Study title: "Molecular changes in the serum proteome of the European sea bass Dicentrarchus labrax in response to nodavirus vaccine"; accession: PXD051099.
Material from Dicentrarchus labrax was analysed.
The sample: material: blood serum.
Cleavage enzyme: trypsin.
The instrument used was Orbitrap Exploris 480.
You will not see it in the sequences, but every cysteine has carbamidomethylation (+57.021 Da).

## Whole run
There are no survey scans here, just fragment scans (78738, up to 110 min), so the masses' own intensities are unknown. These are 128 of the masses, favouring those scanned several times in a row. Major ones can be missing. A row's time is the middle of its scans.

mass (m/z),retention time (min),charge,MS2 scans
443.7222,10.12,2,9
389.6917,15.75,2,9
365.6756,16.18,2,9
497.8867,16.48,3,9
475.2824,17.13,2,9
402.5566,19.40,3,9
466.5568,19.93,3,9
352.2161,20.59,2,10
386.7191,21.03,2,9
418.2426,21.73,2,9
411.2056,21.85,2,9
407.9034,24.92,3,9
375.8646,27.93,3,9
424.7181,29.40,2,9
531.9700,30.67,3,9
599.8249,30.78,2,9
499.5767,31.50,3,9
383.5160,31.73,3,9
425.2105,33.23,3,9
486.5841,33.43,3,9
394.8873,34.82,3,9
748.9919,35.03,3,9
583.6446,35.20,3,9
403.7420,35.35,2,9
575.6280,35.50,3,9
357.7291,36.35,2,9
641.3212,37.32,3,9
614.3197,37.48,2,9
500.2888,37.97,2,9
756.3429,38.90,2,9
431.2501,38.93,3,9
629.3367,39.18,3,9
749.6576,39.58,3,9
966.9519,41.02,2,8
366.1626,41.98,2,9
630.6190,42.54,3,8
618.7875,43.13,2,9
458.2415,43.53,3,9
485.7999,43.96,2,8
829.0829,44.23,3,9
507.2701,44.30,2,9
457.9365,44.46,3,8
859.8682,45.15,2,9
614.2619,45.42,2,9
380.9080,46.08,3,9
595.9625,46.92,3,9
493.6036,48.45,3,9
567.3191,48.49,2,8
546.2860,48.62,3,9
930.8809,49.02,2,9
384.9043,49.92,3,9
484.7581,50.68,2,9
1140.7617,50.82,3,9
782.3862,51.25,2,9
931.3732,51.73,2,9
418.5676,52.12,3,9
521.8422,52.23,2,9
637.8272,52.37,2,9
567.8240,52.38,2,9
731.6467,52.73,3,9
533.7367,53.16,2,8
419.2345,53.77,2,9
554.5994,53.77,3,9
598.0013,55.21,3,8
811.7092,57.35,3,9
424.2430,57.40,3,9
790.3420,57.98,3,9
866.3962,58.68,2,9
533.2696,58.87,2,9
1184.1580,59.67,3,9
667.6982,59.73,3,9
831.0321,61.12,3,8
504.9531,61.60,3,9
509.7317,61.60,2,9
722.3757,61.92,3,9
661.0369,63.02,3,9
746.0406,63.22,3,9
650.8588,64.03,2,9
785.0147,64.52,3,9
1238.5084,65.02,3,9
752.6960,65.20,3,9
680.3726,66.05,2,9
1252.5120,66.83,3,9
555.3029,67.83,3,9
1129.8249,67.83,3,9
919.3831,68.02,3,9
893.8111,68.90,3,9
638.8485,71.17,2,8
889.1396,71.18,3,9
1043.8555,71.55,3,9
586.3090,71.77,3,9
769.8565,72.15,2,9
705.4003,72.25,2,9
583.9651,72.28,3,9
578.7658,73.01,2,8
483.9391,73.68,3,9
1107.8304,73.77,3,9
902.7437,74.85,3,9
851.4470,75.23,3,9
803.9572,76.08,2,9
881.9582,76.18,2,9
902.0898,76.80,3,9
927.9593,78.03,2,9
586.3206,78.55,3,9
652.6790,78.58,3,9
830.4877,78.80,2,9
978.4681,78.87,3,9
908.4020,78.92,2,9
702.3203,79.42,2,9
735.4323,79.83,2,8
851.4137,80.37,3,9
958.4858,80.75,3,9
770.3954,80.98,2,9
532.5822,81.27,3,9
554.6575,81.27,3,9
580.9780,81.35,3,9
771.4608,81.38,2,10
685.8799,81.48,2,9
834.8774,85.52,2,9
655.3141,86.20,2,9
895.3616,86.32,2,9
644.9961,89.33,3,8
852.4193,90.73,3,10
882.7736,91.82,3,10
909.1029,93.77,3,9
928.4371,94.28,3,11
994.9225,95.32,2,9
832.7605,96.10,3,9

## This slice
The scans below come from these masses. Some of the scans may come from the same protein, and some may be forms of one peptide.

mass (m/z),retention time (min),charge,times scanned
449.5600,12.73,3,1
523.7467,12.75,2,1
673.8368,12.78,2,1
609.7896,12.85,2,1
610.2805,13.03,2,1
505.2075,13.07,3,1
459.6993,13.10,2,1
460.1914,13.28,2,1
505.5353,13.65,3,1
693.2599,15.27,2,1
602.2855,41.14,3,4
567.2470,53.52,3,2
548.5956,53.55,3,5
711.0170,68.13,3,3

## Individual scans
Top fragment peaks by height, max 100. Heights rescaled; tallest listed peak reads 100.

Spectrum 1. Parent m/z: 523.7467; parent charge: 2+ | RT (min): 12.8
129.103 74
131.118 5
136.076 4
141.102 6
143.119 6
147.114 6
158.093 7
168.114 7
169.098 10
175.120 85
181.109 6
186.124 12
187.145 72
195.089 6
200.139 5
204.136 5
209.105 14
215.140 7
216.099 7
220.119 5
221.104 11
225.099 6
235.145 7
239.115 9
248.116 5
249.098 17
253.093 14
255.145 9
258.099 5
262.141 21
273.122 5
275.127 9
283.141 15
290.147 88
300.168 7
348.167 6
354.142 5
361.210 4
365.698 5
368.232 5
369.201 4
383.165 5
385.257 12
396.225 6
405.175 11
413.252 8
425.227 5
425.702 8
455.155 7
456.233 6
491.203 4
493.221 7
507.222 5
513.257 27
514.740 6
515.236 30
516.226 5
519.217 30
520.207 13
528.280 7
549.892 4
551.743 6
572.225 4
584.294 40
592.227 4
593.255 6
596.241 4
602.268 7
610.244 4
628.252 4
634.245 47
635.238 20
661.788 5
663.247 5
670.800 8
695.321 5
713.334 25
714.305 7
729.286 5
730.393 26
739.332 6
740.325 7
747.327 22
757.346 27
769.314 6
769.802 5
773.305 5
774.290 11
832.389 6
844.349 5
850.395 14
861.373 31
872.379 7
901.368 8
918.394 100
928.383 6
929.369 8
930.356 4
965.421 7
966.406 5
Best hit: KGNIDNDDR (almost certain)
Ions assigned: y1-17 = 158.09, b2-18 = 168.11, b2-17 = 169.10, y1 = 175.12, b2 = 186.12, y2-17 = 273.12, b3-17 = 283.14, y2 = 290.15, b3 = 300.17, a4 = 385.26, b4-17 = 396.23, y3 = 405.18, b4 = 413.25, p-18^2 = 514.74, p-17^2 = 515.24, y4 = 519.22, b5 = 528.28, y5 = 634.25, b7-18 = 739.33, b7-17 = 740.33, y6 = 747.33, b7 = 757.35, y7-17 = 844.35, y7 = 861.37, b8 = 872.38, y8-17 = 901.37, y8 = 918.39

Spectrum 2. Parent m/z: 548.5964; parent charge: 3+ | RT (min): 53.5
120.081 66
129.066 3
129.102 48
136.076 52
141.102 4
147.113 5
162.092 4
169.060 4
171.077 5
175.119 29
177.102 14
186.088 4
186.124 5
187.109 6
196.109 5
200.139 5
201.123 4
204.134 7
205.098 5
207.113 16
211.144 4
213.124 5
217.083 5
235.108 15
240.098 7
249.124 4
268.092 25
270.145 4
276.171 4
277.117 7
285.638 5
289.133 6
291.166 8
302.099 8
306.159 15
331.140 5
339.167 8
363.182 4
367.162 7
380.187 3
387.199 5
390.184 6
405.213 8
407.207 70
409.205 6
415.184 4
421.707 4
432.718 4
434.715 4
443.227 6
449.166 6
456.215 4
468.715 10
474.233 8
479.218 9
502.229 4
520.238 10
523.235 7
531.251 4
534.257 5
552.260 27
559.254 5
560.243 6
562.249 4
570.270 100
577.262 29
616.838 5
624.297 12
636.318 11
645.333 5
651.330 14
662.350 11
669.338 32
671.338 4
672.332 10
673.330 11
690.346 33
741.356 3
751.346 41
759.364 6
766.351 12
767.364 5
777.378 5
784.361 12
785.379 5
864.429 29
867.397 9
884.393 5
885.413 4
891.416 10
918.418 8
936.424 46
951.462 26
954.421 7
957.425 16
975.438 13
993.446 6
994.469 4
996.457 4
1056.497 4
Best hit: KFEDGLS[-18.0106]TDVYTMR (more likely than not) or KFEDGLSTD[-18.0106]VYTMR (less likely) or KFEDGLST[-18.0106]DVYTMR (less likely)
Ions assigned under the best match: Imm-F = 120.08, Imm-Y = 136.08, int S[-18.0106]T = 171.08, y1 = 175.12, int TD = 217.08, int FE-28 = 249.12, b2 = 276.17, int FE = 277.12, y4^2 = 285.64, b5^2 = 289.13, int EDG = 302.10, y2 = 306.16, b7^2 = 380.19, b3-18 = 387.20, y3-17 = 390.18, b3 = 405.21, y3 = 407.21, int EDGL = 415.18, b8-18^2 = 421.71, int FEDG = 449.17, y8-18^2 = 468.72, b9-18^2 = 479.22, b4-18 = 502.23, b4 = 520.24, y9^2 = 534.26, y4-18 = 552.26, b5-18 = 559.25, y4 = 570.27, b5 = 577.26, y5-18 = 651.33, a6 = 662.35, y5 = 669.34, b6-18 = 672.33, b6 = 690.35, b7-18 = 741.36, b7 = 759.36, y6-18 = 766.35, y6 = 784.36, y7-18 = 867.40, y7 = 885.41, y8-18 = 936.42, b9-18 = 957.43, b9 = 975.44, b10-18 = 1056.50

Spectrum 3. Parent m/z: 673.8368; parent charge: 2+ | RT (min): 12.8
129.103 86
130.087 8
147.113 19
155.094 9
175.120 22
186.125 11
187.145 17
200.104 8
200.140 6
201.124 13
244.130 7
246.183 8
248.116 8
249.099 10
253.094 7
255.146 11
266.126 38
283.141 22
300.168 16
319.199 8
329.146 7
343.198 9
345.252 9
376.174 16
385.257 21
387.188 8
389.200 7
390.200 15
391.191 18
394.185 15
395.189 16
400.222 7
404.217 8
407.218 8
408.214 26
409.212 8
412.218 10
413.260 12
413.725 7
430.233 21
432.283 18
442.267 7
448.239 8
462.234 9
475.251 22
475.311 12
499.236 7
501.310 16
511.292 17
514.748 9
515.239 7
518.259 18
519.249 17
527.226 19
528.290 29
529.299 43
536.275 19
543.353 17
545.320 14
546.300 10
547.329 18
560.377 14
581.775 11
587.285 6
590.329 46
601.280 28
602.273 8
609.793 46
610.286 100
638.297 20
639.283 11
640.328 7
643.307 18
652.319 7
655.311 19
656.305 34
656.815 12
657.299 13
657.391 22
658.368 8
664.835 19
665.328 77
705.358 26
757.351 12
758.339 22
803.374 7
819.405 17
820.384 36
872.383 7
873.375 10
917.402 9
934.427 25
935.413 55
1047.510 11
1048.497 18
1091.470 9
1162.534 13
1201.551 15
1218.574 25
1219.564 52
Relative to scan 1, the neutral mass is about 300.18 Da heavier. The peaks in common include scan 1's b2, b3, b7 and b8. Moved by the same mass: that scan's y2 to 590.33 (y5 here), y3 to 705.36 (y6 here), y4 to 819.41 (y7 here), y5 to 934.43 (y8 here), y6 to 1047.51 (y9 here).
Best hit: KGNIDNDDRTAK (almost certain)
Ions assigned: y1-18 = 129.10, y1-17 = 130.09, y1 = 147.11, b2 = 186.13, y2-18 = 200.14, y2-17 = 201.12, b3-17 = 283.14, b3 = 300.17, y3 = 319.20, b9^2 = 514.75, y5 = 590.33, y11-17^2 = 601.28, y11^2 = 609.79, p-18^2 = 664.84, p-17^2 = 665.33, y6 = 705.36, b7 = 757.35, y7 = 819.41, b8 = 872.38, y8-17 = 917.40, y8 = 934.43, y9 = 1047.51, y11-17 = 1201.55, y11 = 1218.57

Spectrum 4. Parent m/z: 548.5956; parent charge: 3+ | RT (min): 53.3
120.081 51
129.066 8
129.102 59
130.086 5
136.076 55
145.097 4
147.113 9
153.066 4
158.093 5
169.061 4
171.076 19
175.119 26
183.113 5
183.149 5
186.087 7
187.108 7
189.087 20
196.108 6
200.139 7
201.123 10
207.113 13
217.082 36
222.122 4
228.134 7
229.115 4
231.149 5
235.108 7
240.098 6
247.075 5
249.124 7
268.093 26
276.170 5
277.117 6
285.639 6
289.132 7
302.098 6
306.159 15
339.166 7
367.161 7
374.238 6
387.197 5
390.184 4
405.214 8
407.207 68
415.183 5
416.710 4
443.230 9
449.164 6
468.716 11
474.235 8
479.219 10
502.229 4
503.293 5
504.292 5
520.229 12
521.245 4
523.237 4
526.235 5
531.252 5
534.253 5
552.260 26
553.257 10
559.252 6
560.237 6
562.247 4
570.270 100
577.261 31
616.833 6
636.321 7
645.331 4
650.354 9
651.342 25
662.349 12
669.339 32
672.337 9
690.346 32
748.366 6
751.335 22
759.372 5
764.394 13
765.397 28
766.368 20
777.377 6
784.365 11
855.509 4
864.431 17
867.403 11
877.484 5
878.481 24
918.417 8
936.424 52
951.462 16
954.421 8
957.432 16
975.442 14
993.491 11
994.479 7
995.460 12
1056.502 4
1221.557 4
Best hit: KFEDGLST[-18.0106]DVYTMR (more likely than not) or KFEDGLSTD[-18.0106]VYTMR (less likely)
Ions assigned under the best match: Imm-F = 120.08, Imm-Y = 136.08, int ST[-18.0106]-18 = 153.07, y1-17 = 158.09, int ST[-18.0106] = 171.08, y1 = 175.12, int LS-18 = 183.11, int LS = 201.12, int FE-28 = 249.12, b2 = 276.17, int FE = 277.12, y4^2 = 285.64, b5^2 = 289.13, int EDG = 302.10, y2 = 306.16, y3-17 = 390.18, b3 = 405.21, y3 = 407.21, int EDGL = 415.18, int FEDG = 449.16, y8-18^2 = 468.72, b9-18^2 = 479.22, b4-18 = 502.23, y4-18 = 552.26, b5-18 = 559.25, b5-17 = 560.24, y4 = 570.27, b5 = 577.26, a6 = 662.35, y5 = 669.34, b6-18 = 672.34, b6 = 690.35, b7-18 = 759.37, b7 = 777.38, y6 = 784.37, y7 = 867.40, y8-18 = 936.42, b9-18 = 957.43, b9 = 975.44, b10-18 = 1056.50, y11-18 = 1221.56

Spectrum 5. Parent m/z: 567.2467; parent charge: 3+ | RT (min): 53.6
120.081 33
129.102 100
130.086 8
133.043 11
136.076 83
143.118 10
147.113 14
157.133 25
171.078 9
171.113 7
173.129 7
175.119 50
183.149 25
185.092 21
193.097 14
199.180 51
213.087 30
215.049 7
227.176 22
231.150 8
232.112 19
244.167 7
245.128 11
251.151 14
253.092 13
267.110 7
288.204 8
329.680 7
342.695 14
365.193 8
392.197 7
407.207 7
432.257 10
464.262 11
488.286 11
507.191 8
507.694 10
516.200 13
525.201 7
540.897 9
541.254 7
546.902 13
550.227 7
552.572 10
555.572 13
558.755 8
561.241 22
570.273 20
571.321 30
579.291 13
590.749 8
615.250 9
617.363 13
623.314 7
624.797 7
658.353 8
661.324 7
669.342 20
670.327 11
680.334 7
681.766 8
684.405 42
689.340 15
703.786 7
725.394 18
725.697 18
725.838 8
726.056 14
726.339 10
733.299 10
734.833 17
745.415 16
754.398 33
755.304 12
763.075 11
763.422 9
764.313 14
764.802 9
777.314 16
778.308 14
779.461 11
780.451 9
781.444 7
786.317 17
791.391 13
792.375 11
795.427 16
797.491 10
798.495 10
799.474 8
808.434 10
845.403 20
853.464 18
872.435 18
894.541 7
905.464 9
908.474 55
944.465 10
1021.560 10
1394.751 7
Best hit: KFEDGLSTDVYTMR plus a calcium ion in place of two protons (+37.947 Da), site not determined (about even)
Ions assigned: Imm-F = 120.08, Imm-Y = 136.08, y1 = 175.12, y3 = 407.21, b9-18^2 = 507.19, b9-17^2 = 507.69, b9^2 = 516.20, p-18^3 = 561.24, y4 = 570.27, y10^2 = 590.75, y5 = 669.34, y12-18^2 = 703.79, y13-18^2 = 777.31, y13^2 = 786.32

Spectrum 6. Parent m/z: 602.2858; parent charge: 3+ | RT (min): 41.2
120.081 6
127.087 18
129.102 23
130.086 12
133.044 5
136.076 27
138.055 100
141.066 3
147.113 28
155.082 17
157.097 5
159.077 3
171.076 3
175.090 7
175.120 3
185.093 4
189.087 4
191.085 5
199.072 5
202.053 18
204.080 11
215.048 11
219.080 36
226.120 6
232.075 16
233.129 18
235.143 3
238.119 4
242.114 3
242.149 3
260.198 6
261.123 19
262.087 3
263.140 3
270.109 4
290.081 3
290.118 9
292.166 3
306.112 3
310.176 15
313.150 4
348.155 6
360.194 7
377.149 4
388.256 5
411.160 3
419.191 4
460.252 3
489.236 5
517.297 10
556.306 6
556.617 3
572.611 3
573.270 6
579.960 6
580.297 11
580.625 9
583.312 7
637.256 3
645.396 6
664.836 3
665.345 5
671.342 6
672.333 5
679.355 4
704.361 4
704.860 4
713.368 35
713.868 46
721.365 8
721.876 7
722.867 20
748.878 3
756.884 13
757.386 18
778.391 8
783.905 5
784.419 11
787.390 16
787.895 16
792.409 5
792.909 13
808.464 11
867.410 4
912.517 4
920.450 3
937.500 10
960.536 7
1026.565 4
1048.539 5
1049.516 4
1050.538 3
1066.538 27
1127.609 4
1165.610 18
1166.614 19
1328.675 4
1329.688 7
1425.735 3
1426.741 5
Best hit: ACESTETNKIDFVYK (almost certain)
Ions assigned: Imm-F = 120.08, y1-18 = 129.10, y1-17 = 130.09, Imm-C(cam) = 133.04, Imm-Y = 136.08, y1 = 147.11, a2 = 204.08, b2 = 232.08, y2-18 = 292.17, y2 = 310.18, y4 = 556.31, y5 = 671.34, y11^2 = 679.36, y12-18^2 = 713.87, y12^2 = 722.87, y13-18^2 = 778.39, y6 = 784.42, y13^2 = 787.39, y13^2 isotope = 787.90, y14^2 = 867.41, y7 = 912.52, y8 = 1026.57, y9 = 1127.61, y12-18 = 1426.74
Probably co-isolated: AM[+15.9949]ASPYVEEYKEQLK, charge 3, m/z 601.29; its peaks: b2 = 219.08, y2 = 260.20, b3 = 290.12, b4 = 377.15, y3 = 388.26, y4 = 517.30, y5 = 645.40, y7 = 937.50, y8 = 1066.54, y9 = 1165.61, y10 = 1328.68

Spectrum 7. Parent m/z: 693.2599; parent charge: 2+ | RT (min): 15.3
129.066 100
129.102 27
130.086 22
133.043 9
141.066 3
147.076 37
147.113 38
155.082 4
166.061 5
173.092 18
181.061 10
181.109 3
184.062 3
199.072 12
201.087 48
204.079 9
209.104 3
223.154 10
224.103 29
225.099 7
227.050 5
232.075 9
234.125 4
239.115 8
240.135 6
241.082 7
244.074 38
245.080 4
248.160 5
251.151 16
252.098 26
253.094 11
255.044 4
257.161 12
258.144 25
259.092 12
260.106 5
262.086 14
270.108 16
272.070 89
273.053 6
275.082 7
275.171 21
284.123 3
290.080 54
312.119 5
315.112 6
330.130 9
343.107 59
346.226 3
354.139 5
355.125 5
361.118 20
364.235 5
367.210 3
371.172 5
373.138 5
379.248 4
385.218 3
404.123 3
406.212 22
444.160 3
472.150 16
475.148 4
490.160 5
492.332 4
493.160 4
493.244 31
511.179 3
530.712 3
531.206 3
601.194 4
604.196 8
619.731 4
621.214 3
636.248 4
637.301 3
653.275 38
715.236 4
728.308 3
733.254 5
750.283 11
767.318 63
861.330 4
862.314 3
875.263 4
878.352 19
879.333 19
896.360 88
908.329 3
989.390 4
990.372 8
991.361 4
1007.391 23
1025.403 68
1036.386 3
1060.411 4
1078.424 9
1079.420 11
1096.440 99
Best hit: ECAEENCSMQK (almost certain)
Ions assigned: y1-18 = 129.10, y1-17 = 130.09, Imm-C(cam) = 133.04, y1 = 147.11, int AE-28 = 173.09, int AE = 201.09, int CA-28 = 204.08, int CA = 232.08, int EE-18 = 241.08, y2-18 = 257.16, y2-17 = 258.14, int EE = 259.09, int MQ = 260.11, a2 = 262.09, b2-18 = 272.07, int NC = 275.08, y2 = 275.17, b2 = 290.08, int AEE-18 = 312.12, int AEE = 330.13, b3-18 = 343.11, int EEN-18 = 355.13, b3 = 361.12, int EEN = 373.14, int ENC = 404.12, y3 = 406.21, b4-18 = 472.15, b4 = 490.16, y4 = 493.24, b5-18 = 601.19, y10-18^2 = 619.73, y5-17 = 636.25, y5 = 653.28, b6-18 = 715.24, y6 = 767.32, b7-18 = 875.26, y7-18 = 878.35, y7-17 = 879.33, y7 = 896.36, y8-18 = 1007.39, y8 = 1025.40, y9-18 = 1078.42, y9-17 = 1079.42, y9 = 1096.44

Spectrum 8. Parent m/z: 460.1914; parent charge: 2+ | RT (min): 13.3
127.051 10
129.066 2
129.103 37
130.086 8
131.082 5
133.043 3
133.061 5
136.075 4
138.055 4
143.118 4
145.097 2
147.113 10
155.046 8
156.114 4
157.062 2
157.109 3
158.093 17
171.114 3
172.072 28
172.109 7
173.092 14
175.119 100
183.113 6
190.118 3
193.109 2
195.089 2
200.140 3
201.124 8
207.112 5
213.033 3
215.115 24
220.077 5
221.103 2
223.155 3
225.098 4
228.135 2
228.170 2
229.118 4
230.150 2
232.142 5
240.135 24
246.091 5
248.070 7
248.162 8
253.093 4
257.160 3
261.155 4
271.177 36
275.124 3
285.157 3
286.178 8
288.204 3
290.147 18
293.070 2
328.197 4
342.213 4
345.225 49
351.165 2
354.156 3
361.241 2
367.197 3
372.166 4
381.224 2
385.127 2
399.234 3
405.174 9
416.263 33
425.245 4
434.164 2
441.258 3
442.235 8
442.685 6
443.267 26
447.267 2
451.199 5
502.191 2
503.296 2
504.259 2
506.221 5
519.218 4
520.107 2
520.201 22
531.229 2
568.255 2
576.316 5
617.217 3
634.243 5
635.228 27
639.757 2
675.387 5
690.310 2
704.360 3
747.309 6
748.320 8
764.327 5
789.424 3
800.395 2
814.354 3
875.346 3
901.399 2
Compared with scan 1, the neutral mass is about 127.11 Da lighter. The peaks in common include scan 1's y1, y2 and y3.
Best hit: GNIDN[+0.9840]DDR (almost certain)
Ions assigned: b2-17 = 155.05, y1-18 = 157.11, y1-17 = 158.09, b2 = 172.07, y1 = 175.12, a3 = 257.16, b3 = 285.16, y2 = 290.15, y3 = 405.17, y4-18 = 502.19, y4 = 520.20, y5-18 = 617.22, y5 = 635.23, y6 = 748.32

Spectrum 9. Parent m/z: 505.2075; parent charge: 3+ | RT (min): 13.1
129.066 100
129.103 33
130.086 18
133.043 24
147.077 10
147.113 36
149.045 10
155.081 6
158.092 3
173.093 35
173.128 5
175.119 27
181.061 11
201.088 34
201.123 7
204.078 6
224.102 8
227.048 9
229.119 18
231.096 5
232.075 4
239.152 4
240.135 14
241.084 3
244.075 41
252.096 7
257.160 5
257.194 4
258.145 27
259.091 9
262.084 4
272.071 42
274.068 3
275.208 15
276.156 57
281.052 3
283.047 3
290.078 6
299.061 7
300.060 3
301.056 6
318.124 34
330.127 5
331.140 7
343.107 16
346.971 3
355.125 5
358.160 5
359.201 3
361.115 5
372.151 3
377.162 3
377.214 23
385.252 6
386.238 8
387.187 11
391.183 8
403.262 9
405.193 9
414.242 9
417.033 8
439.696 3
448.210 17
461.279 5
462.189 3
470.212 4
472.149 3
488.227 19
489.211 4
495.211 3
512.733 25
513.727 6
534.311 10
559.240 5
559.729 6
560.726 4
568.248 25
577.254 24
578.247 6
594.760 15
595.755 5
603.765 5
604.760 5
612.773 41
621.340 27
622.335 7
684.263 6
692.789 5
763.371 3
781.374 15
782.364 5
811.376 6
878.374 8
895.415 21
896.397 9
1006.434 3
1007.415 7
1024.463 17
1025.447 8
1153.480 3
Against scan 7, this peptide measures about 128.10 Da heavier. Shared peaks include that scan's b2, b3 and y1. Shifted by that mass: scan 7's y2 to 403.26 (y3 here), y3 to 534.31 (y4 here), y4 to 621.34 (y5 here), y5 to 781.37 (y6 here), y6 to 895.42 (y7 here).
Best hit: ECAEENCSMQKK (almost certain)
Ions assigned: y1-18 = 129.10, y1-17 = 130.09, Imm-C(cam) = 133.04, y1 = 147.11, a2 = 262.08, b2-18 = 272.07, y2 = 275.21, b2 = 290.08, b3-18 = 343.11, b3 = 361.12, y3-17 = 386.24, y3 = 403.26, y7-17^2 = 439.70, y7^2 = 448.21, b4-18 = 472.15, y8^2 = 512.73, y4 = 534.31, y9-18^2 = 568.25, y9^2 = 577.25, y10-18^2 = 603.77, y10^2 = 612.77, y5 = 621.34, b11^2 = 684.26, y11^2 = 692.79, y6-18 = 763.37, y6 = 781.37, y7 = 895.42, y8-18 = 1006.43, y8 = 1024.46

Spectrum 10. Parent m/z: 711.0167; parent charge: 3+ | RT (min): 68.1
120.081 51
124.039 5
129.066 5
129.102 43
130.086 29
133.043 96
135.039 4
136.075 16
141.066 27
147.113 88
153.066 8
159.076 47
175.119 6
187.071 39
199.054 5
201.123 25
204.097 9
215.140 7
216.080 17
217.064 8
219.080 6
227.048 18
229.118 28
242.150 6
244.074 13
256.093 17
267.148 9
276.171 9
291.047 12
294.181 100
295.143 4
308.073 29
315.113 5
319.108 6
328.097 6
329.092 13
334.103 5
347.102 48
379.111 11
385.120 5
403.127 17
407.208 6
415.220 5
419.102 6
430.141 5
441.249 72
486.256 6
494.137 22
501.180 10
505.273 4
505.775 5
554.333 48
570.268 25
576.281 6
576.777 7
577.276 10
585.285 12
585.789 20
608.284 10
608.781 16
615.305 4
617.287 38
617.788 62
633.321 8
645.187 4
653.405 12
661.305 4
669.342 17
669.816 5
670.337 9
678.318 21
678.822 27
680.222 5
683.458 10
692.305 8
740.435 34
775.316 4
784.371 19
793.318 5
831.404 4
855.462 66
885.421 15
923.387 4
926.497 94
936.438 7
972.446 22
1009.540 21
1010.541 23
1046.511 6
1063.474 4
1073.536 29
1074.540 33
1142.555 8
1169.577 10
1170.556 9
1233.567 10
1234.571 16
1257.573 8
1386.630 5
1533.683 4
Best hit: VELQKFEDGLSTDVYTMR (highly likely)
Ions assigned: Imm-F = 120.08, Imm-Y = 136.08, y1 = 175.12, a2 = 201.12, b2 = 229.12, y3 = 407.21, y4 = 570.27, b11-17^2 = 615.31, y5 = 669.34, y6 = 784.37, y14^2 = 831.40, y7 = 885.42, y8 = 972.45, b9 = 1046.51, y10 = 1142.56, y11 = 1257.57, y12 = 1386.63, y13 = 1533.68
Probably co-isolated: GECM[+15.9949]ADSVLFFK, charge 2, m/z 710.32; its peaks: y1 = 147.11, b2 = 187.07, y2 = 294.18, b3 = 347.10, y3 = 441.25, b4 = 494.14, y4 = 554.33, y5 = 653.41, y6 = 740.44, y7 = 855.46, y8 = 926.50, y9 = 1073.54, y10 = 1233.57

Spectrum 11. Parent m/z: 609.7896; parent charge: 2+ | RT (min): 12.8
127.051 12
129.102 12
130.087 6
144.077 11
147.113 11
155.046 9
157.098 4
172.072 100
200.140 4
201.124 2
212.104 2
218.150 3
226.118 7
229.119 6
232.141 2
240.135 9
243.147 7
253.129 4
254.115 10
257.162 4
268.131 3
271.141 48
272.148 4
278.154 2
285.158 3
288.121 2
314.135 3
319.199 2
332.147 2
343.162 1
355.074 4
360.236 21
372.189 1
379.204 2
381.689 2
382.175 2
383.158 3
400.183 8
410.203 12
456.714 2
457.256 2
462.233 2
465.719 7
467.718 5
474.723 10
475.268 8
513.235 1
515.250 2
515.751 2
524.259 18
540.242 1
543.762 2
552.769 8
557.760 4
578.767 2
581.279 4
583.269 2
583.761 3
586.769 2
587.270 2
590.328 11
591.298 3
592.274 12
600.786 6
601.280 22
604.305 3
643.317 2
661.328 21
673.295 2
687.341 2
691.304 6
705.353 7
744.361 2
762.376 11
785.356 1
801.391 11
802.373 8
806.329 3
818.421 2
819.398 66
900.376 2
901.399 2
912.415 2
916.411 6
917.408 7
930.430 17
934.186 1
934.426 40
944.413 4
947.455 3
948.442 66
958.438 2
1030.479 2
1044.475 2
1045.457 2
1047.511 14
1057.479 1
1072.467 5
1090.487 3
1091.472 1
Relative to scan 3, this peptide measures about 128.09 Da lighter. The peaks in common include that scan's y1, y3, y5, y6, y7, y8 and y9. Moved by the same mass: scan 3's b3 to 172.07 (b2 here).
Best hit: GNIDNDDRTAK (almost certain)
Ions assigned: y1-18 = 129.10, y1-17 = 130.09, a2 = 144.08, y1 = 147.11, b2-17 = 155.05, b2 = 172.07, y2-18 = 200.14, y2-17 = 201.12, y2 = 218.15, int ID = 229.12, a3 = 257.16, b3-17 = 268.13, b3 = 285.16, y3 = 319.20, int NID = 343.16, a4 = 372.19, b4-18 = 382.18, b4-17 = 383.16, b4 = 400.18, y7^2 = 410.20, y8^2 = 467.72, y9-18^2 = 515.25, y9-17^2 = 515.75, y9^2 = 524.26, y10^2 = 581.28, y5 = 590.33, p-18^2 = 600.79, p-17^2 = 601.28, y6-18 = 687.34, y6 = 705.35, y7-18 = 801.39, y7-17 = 802.37, y7 = 819.40, b8 = 900.38, y8-18 = 916.41, y8-17 = 917.41, y8 = 934.43, y9-17 = 1030.48, a10 = 1044.48, y9 = 1047.51, b10 = 1072.47

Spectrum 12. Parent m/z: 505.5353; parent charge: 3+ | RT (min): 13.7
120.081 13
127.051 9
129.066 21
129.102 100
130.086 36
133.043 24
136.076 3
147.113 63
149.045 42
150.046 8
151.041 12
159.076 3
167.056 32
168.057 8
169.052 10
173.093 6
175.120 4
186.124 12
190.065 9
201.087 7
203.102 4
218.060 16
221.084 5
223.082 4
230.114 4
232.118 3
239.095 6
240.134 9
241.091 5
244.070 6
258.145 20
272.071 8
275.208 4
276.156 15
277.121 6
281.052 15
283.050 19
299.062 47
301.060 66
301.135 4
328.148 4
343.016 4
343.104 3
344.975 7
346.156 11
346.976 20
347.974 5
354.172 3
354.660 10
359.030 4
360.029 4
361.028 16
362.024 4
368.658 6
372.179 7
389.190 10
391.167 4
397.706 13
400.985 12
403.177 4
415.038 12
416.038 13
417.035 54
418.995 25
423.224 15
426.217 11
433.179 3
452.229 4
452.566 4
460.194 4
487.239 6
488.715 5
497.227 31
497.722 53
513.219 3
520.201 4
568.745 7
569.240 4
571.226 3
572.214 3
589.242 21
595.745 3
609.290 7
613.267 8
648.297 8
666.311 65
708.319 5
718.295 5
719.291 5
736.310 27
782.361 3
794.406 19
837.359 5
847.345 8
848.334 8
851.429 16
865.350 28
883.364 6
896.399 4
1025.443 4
Best hit: ECAEENCSMQ[+0.9840]KK (less likely)
Ions assigned: y1-18 = 129.10, y1-17 = 130.09, Imm-C(cam) = 133.04, y1 = 147.11, b2-18 = 272.07, y2 = 275.21, b3-18 = 343.10, y8^2 = 513.22, y9-18^2 = 568.75, y9-17^2 = 569.24, y10^2 = 613.27, y6 = 782.36, y7 = 896.40, y8 = 1025.44

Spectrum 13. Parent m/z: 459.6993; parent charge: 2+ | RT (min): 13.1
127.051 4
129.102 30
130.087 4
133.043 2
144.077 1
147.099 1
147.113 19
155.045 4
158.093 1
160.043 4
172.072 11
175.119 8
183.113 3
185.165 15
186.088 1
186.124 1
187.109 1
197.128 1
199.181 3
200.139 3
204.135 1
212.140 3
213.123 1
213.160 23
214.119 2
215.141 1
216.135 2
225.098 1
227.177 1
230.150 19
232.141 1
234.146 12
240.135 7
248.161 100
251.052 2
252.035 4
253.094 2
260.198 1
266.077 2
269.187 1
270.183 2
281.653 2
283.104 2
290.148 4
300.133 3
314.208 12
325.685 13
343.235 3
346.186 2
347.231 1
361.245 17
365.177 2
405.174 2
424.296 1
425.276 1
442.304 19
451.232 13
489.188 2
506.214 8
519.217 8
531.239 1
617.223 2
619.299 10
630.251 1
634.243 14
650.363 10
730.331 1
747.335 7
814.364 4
Compared with scan 8, the neutral mass is about 0.98 Da lighter. The peaks in common include scan 8's b2, y1, y2 and y3. Moved by the same mass: scan 8's y4 to 519.22, y5 to 634.24, y6 to 747.34.
Best hit: GNIDNDDR (highly likely)
Ions assigned: a2 = 144.08, b2-17 = 155.05, y1-17 = 158.09, b2 = 172.07, y1 = 175.12, y2 = 290.15, y3 = 405.17, y4 = 519.22, y5-17 = 617.22, y5 = 634.24, y6 = 747.34
Probably co-isolated: NGQICNGR, charge 2, m/z 459.71; its peaks: y2 = 232.14, b3 = 300.13, y3 = 346.19, y4 = 506.21, y5 = 619.30

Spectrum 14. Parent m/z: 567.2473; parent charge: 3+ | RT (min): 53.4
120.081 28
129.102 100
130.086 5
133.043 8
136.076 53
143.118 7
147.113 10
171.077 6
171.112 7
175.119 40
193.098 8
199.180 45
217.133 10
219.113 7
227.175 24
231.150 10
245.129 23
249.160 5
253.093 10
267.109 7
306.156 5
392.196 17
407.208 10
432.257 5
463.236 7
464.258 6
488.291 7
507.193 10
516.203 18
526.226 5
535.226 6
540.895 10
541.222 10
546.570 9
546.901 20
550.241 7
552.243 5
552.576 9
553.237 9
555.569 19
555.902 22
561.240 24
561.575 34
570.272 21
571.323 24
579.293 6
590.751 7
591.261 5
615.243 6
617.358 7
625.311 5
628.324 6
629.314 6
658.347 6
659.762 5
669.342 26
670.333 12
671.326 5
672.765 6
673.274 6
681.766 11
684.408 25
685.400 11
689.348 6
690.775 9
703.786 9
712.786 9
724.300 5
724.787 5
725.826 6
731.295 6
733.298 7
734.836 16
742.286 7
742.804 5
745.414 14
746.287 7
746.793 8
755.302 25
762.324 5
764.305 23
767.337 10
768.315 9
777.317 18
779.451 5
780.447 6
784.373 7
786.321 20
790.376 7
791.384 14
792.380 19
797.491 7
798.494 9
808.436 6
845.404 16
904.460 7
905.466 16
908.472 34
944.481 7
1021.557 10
Compared with scan 10, this peptide measures about 431.31 Da lighter. Recurring here: that scan's y1, y3, y4, y5 and y6.
Best hit: KFEDGLSTDVYTMR + a calcium ion in place of two protons (+37.947 Da) (site open) (highly likely)
Ions assigned: Imm-F = 120.08, Imm-Y = 136.08, y1 = 175.12, y2 = 306.16, y3 = 407.21, b9-18^2 = 507.19, b9^2 = 516.20, y4-17 = 553.24, p-18^3 = 561.24, p-17^3 = 561.58, y4 = 570.27, y5 = 669.34, y12-18^2 = 703.79, y12^2 = 712.79, y6-17 = 767.34, y13-18^2 = 777.32, y6 = 784.37, y13^2 = 786.32

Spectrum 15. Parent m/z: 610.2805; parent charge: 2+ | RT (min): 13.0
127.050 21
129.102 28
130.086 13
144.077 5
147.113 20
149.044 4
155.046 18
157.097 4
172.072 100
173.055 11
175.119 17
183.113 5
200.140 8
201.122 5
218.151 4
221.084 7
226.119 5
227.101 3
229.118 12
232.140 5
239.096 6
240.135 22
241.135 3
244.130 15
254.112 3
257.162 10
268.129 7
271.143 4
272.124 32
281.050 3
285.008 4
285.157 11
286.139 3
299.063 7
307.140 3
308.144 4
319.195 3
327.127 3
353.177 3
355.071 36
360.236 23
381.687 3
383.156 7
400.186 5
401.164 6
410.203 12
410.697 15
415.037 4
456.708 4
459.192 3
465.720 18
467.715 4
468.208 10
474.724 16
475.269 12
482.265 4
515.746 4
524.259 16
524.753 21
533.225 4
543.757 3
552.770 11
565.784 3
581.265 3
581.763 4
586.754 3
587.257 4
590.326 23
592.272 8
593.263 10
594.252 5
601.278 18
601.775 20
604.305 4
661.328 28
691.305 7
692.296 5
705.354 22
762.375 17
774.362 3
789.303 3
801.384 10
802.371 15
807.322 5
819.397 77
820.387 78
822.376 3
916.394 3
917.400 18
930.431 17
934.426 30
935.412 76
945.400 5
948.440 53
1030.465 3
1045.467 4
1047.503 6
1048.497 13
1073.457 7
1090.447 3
Against scan 11, the neutral mass is about 0.98 Da heavier. The peaks in common include that scan's b2, b3, b4, y1, y2, y3, y5 and y6. Shifted by that mass, divided by the ion's charge: scan 11's b10 to 1073.46, y7 to 820.39, y7^2 to 410.70, y8 to 935.41, y8^2 to 468.21.
Best hit: GNIDN[+0.9840]DDRTAK (more likely than not)
Ions assigned: y1-18 = 129.10, y1-17 = 130.09, a2 = 144.08, y1 = 147.11, b2-17 = 155.05, b2 = 172.07, y2-18 = 200.14, y2-17 = 201.12, y2 = 218.15, int ID = 229.12, a3 = 257.16, b3-17 = 268.13, b3 = 285.16, y3 = 319.20, y6^2 = 353.18, b4-17 = 383.16, b4 = 400.19, y7^2 = 410.70, y8^2 = 468.21, y9-18^2 = 515.75, y9^2 = 524.75, y10^2 = 581.76, y5 = 590.33, p-18^2 = 601.28, p-17^2 = 601.78, y6 = 705.35, y7-18 = 802.37, y7 = 820.39, y8-18 = 917.40, y8 = 935.41, y9-18 = 1030.47, y9 = 1048.50, b10 = 1073.46

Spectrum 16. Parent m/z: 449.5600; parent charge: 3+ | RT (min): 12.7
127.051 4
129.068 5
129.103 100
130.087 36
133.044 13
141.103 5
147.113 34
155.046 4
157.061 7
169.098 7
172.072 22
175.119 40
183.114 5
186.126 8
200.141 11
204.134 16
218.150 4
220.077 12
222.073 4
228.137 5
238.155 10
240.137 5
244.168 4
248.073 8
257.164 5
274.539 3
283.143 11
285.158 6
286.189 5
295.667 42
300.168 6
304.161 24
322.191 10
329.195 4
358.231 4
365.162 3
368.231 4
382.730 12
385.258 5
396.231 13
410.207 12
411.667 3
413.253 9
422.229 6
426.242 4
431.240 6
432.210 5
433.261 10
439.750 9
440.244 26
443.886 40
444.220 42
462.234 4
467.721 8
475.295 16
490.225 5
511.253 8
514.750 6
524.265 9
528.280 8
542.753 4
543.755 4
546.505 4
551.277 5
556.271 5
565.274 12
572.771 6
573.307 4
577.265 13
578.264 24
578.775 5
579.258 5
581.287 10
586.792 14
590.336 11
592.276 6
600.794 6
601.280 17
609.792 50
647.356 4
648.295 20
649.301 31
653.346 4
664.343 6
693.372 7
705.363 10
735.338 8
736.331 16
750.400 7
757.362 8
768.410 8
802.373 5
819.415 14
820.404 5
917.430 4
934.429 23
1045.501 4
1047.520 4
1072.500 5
The same neutral mass as scan 3, in a different charge state and at about the same time. The peaks in common include scan 3's b9^2, y1, y5, y6, y7, y8, y9 and y11^2.
Best hit: KGNIDNDDRTAK (almost certain)
Ions assigned: y1-18 = 129.10, y1-17 = 130.09, y1 = 147.11, b2-17 = 169.10, b2 = 186.13, y2-18 = 200.14, y2 = 218.15, y4^2 = 238.16, b3-17 = 283.14, int GNI = 285.16, y5^2 = 295.67, b3 = 300.17, int RTA = 329.20, a4 = 385.26, b4-17 = 396.23, y7^2 = 410.21, b4 = 413.25, p-17^3 = 443.89, p-17^3 isotope = 444.22, y8^2 = 467.72, y4 = 475.30, b5-17 = 511.25, b9^2 = 514.75, y9^2 = 524.27, b5 = 528.28, b10-18^2 = 556.27, b10^2 = 565.27, y10-17^2 = 572.77, y5-17 = 573.31, y10^2 = 581.29, y5 = 590.34, b11-17^2 = 592.28, b11^2 = 600.79, y11-17^2 = 601.28, y11^2 = 609.79, y6 = 705.36, b7 = 757.36, y7-17 = 802.37, y7 = 819.42, y8 = 934.43, y9 = 1047.52

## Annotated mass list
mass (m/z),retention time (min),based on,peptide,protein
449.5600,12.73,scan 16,KGNIDNDDRTAK,Complement C3 (A0A8C4HN87)
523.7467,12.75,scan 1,KGNIDNDDR,Complement C3 (A0A8C4HN87)
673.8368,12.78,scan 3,KGNIDNDDRTAK,Complement C3 (A0A8C4HN87)
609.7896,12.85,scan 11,GNIDNDDRTAK,Complement C3 (A0A8C4HN87)
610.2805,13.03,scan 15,GNIDN[+0.9840]DDRTAK (uncertain),"Complement C3 (A0A8C4HN87), if the peptide is right"
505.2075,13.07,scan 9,ECAEENCSMQKK,Complement C3 (A0A8C4HN87)
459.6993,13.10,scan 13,GNIDNDDR,Complement C3 (A0A8C4HN87)
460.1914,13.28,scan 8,GNIDN[+0.9840]DDR,Complement C3 (A0A8C4HN87)
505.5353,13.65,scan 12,ECAEENCSMQ[+0.9840]KK (only a guess),"Complement C3 (A0A8C4HN87), if the peptide is right"
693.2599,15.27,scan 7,ECAEENCSMQK,Complement C3 (A0A8C4HN87)
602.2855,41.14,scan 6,ACESTETNKIDFVYK,Complement C3 (A0A8C4HN87)
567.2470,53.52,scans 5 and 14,KFEDGLSTDVYTMR + a calcium ion in place of two protons (+37.947 Da) (site open),Complement C3 (A0A8C4HN87)
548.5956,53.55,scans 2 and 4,KFEDGLS[-18.0106]TDVYTMR (site uncertain),Complement C3 (A0A8C4HN87)
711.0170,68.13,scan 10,VELQKFEDGLSTDVYTMR,Complement C3 (A0A8C4HN87)

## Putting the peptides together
- Scans 1, 2, 3, 4, 6, 7, 8, 9, 10, 11, 13, 14 and 16: 9 peptides of Complement C3 (LOC127354389, A0A8C4HN87). These scans cover residues 1484-1539 of its 1641 residues. Scans 5, 12 and 15 may belong here too.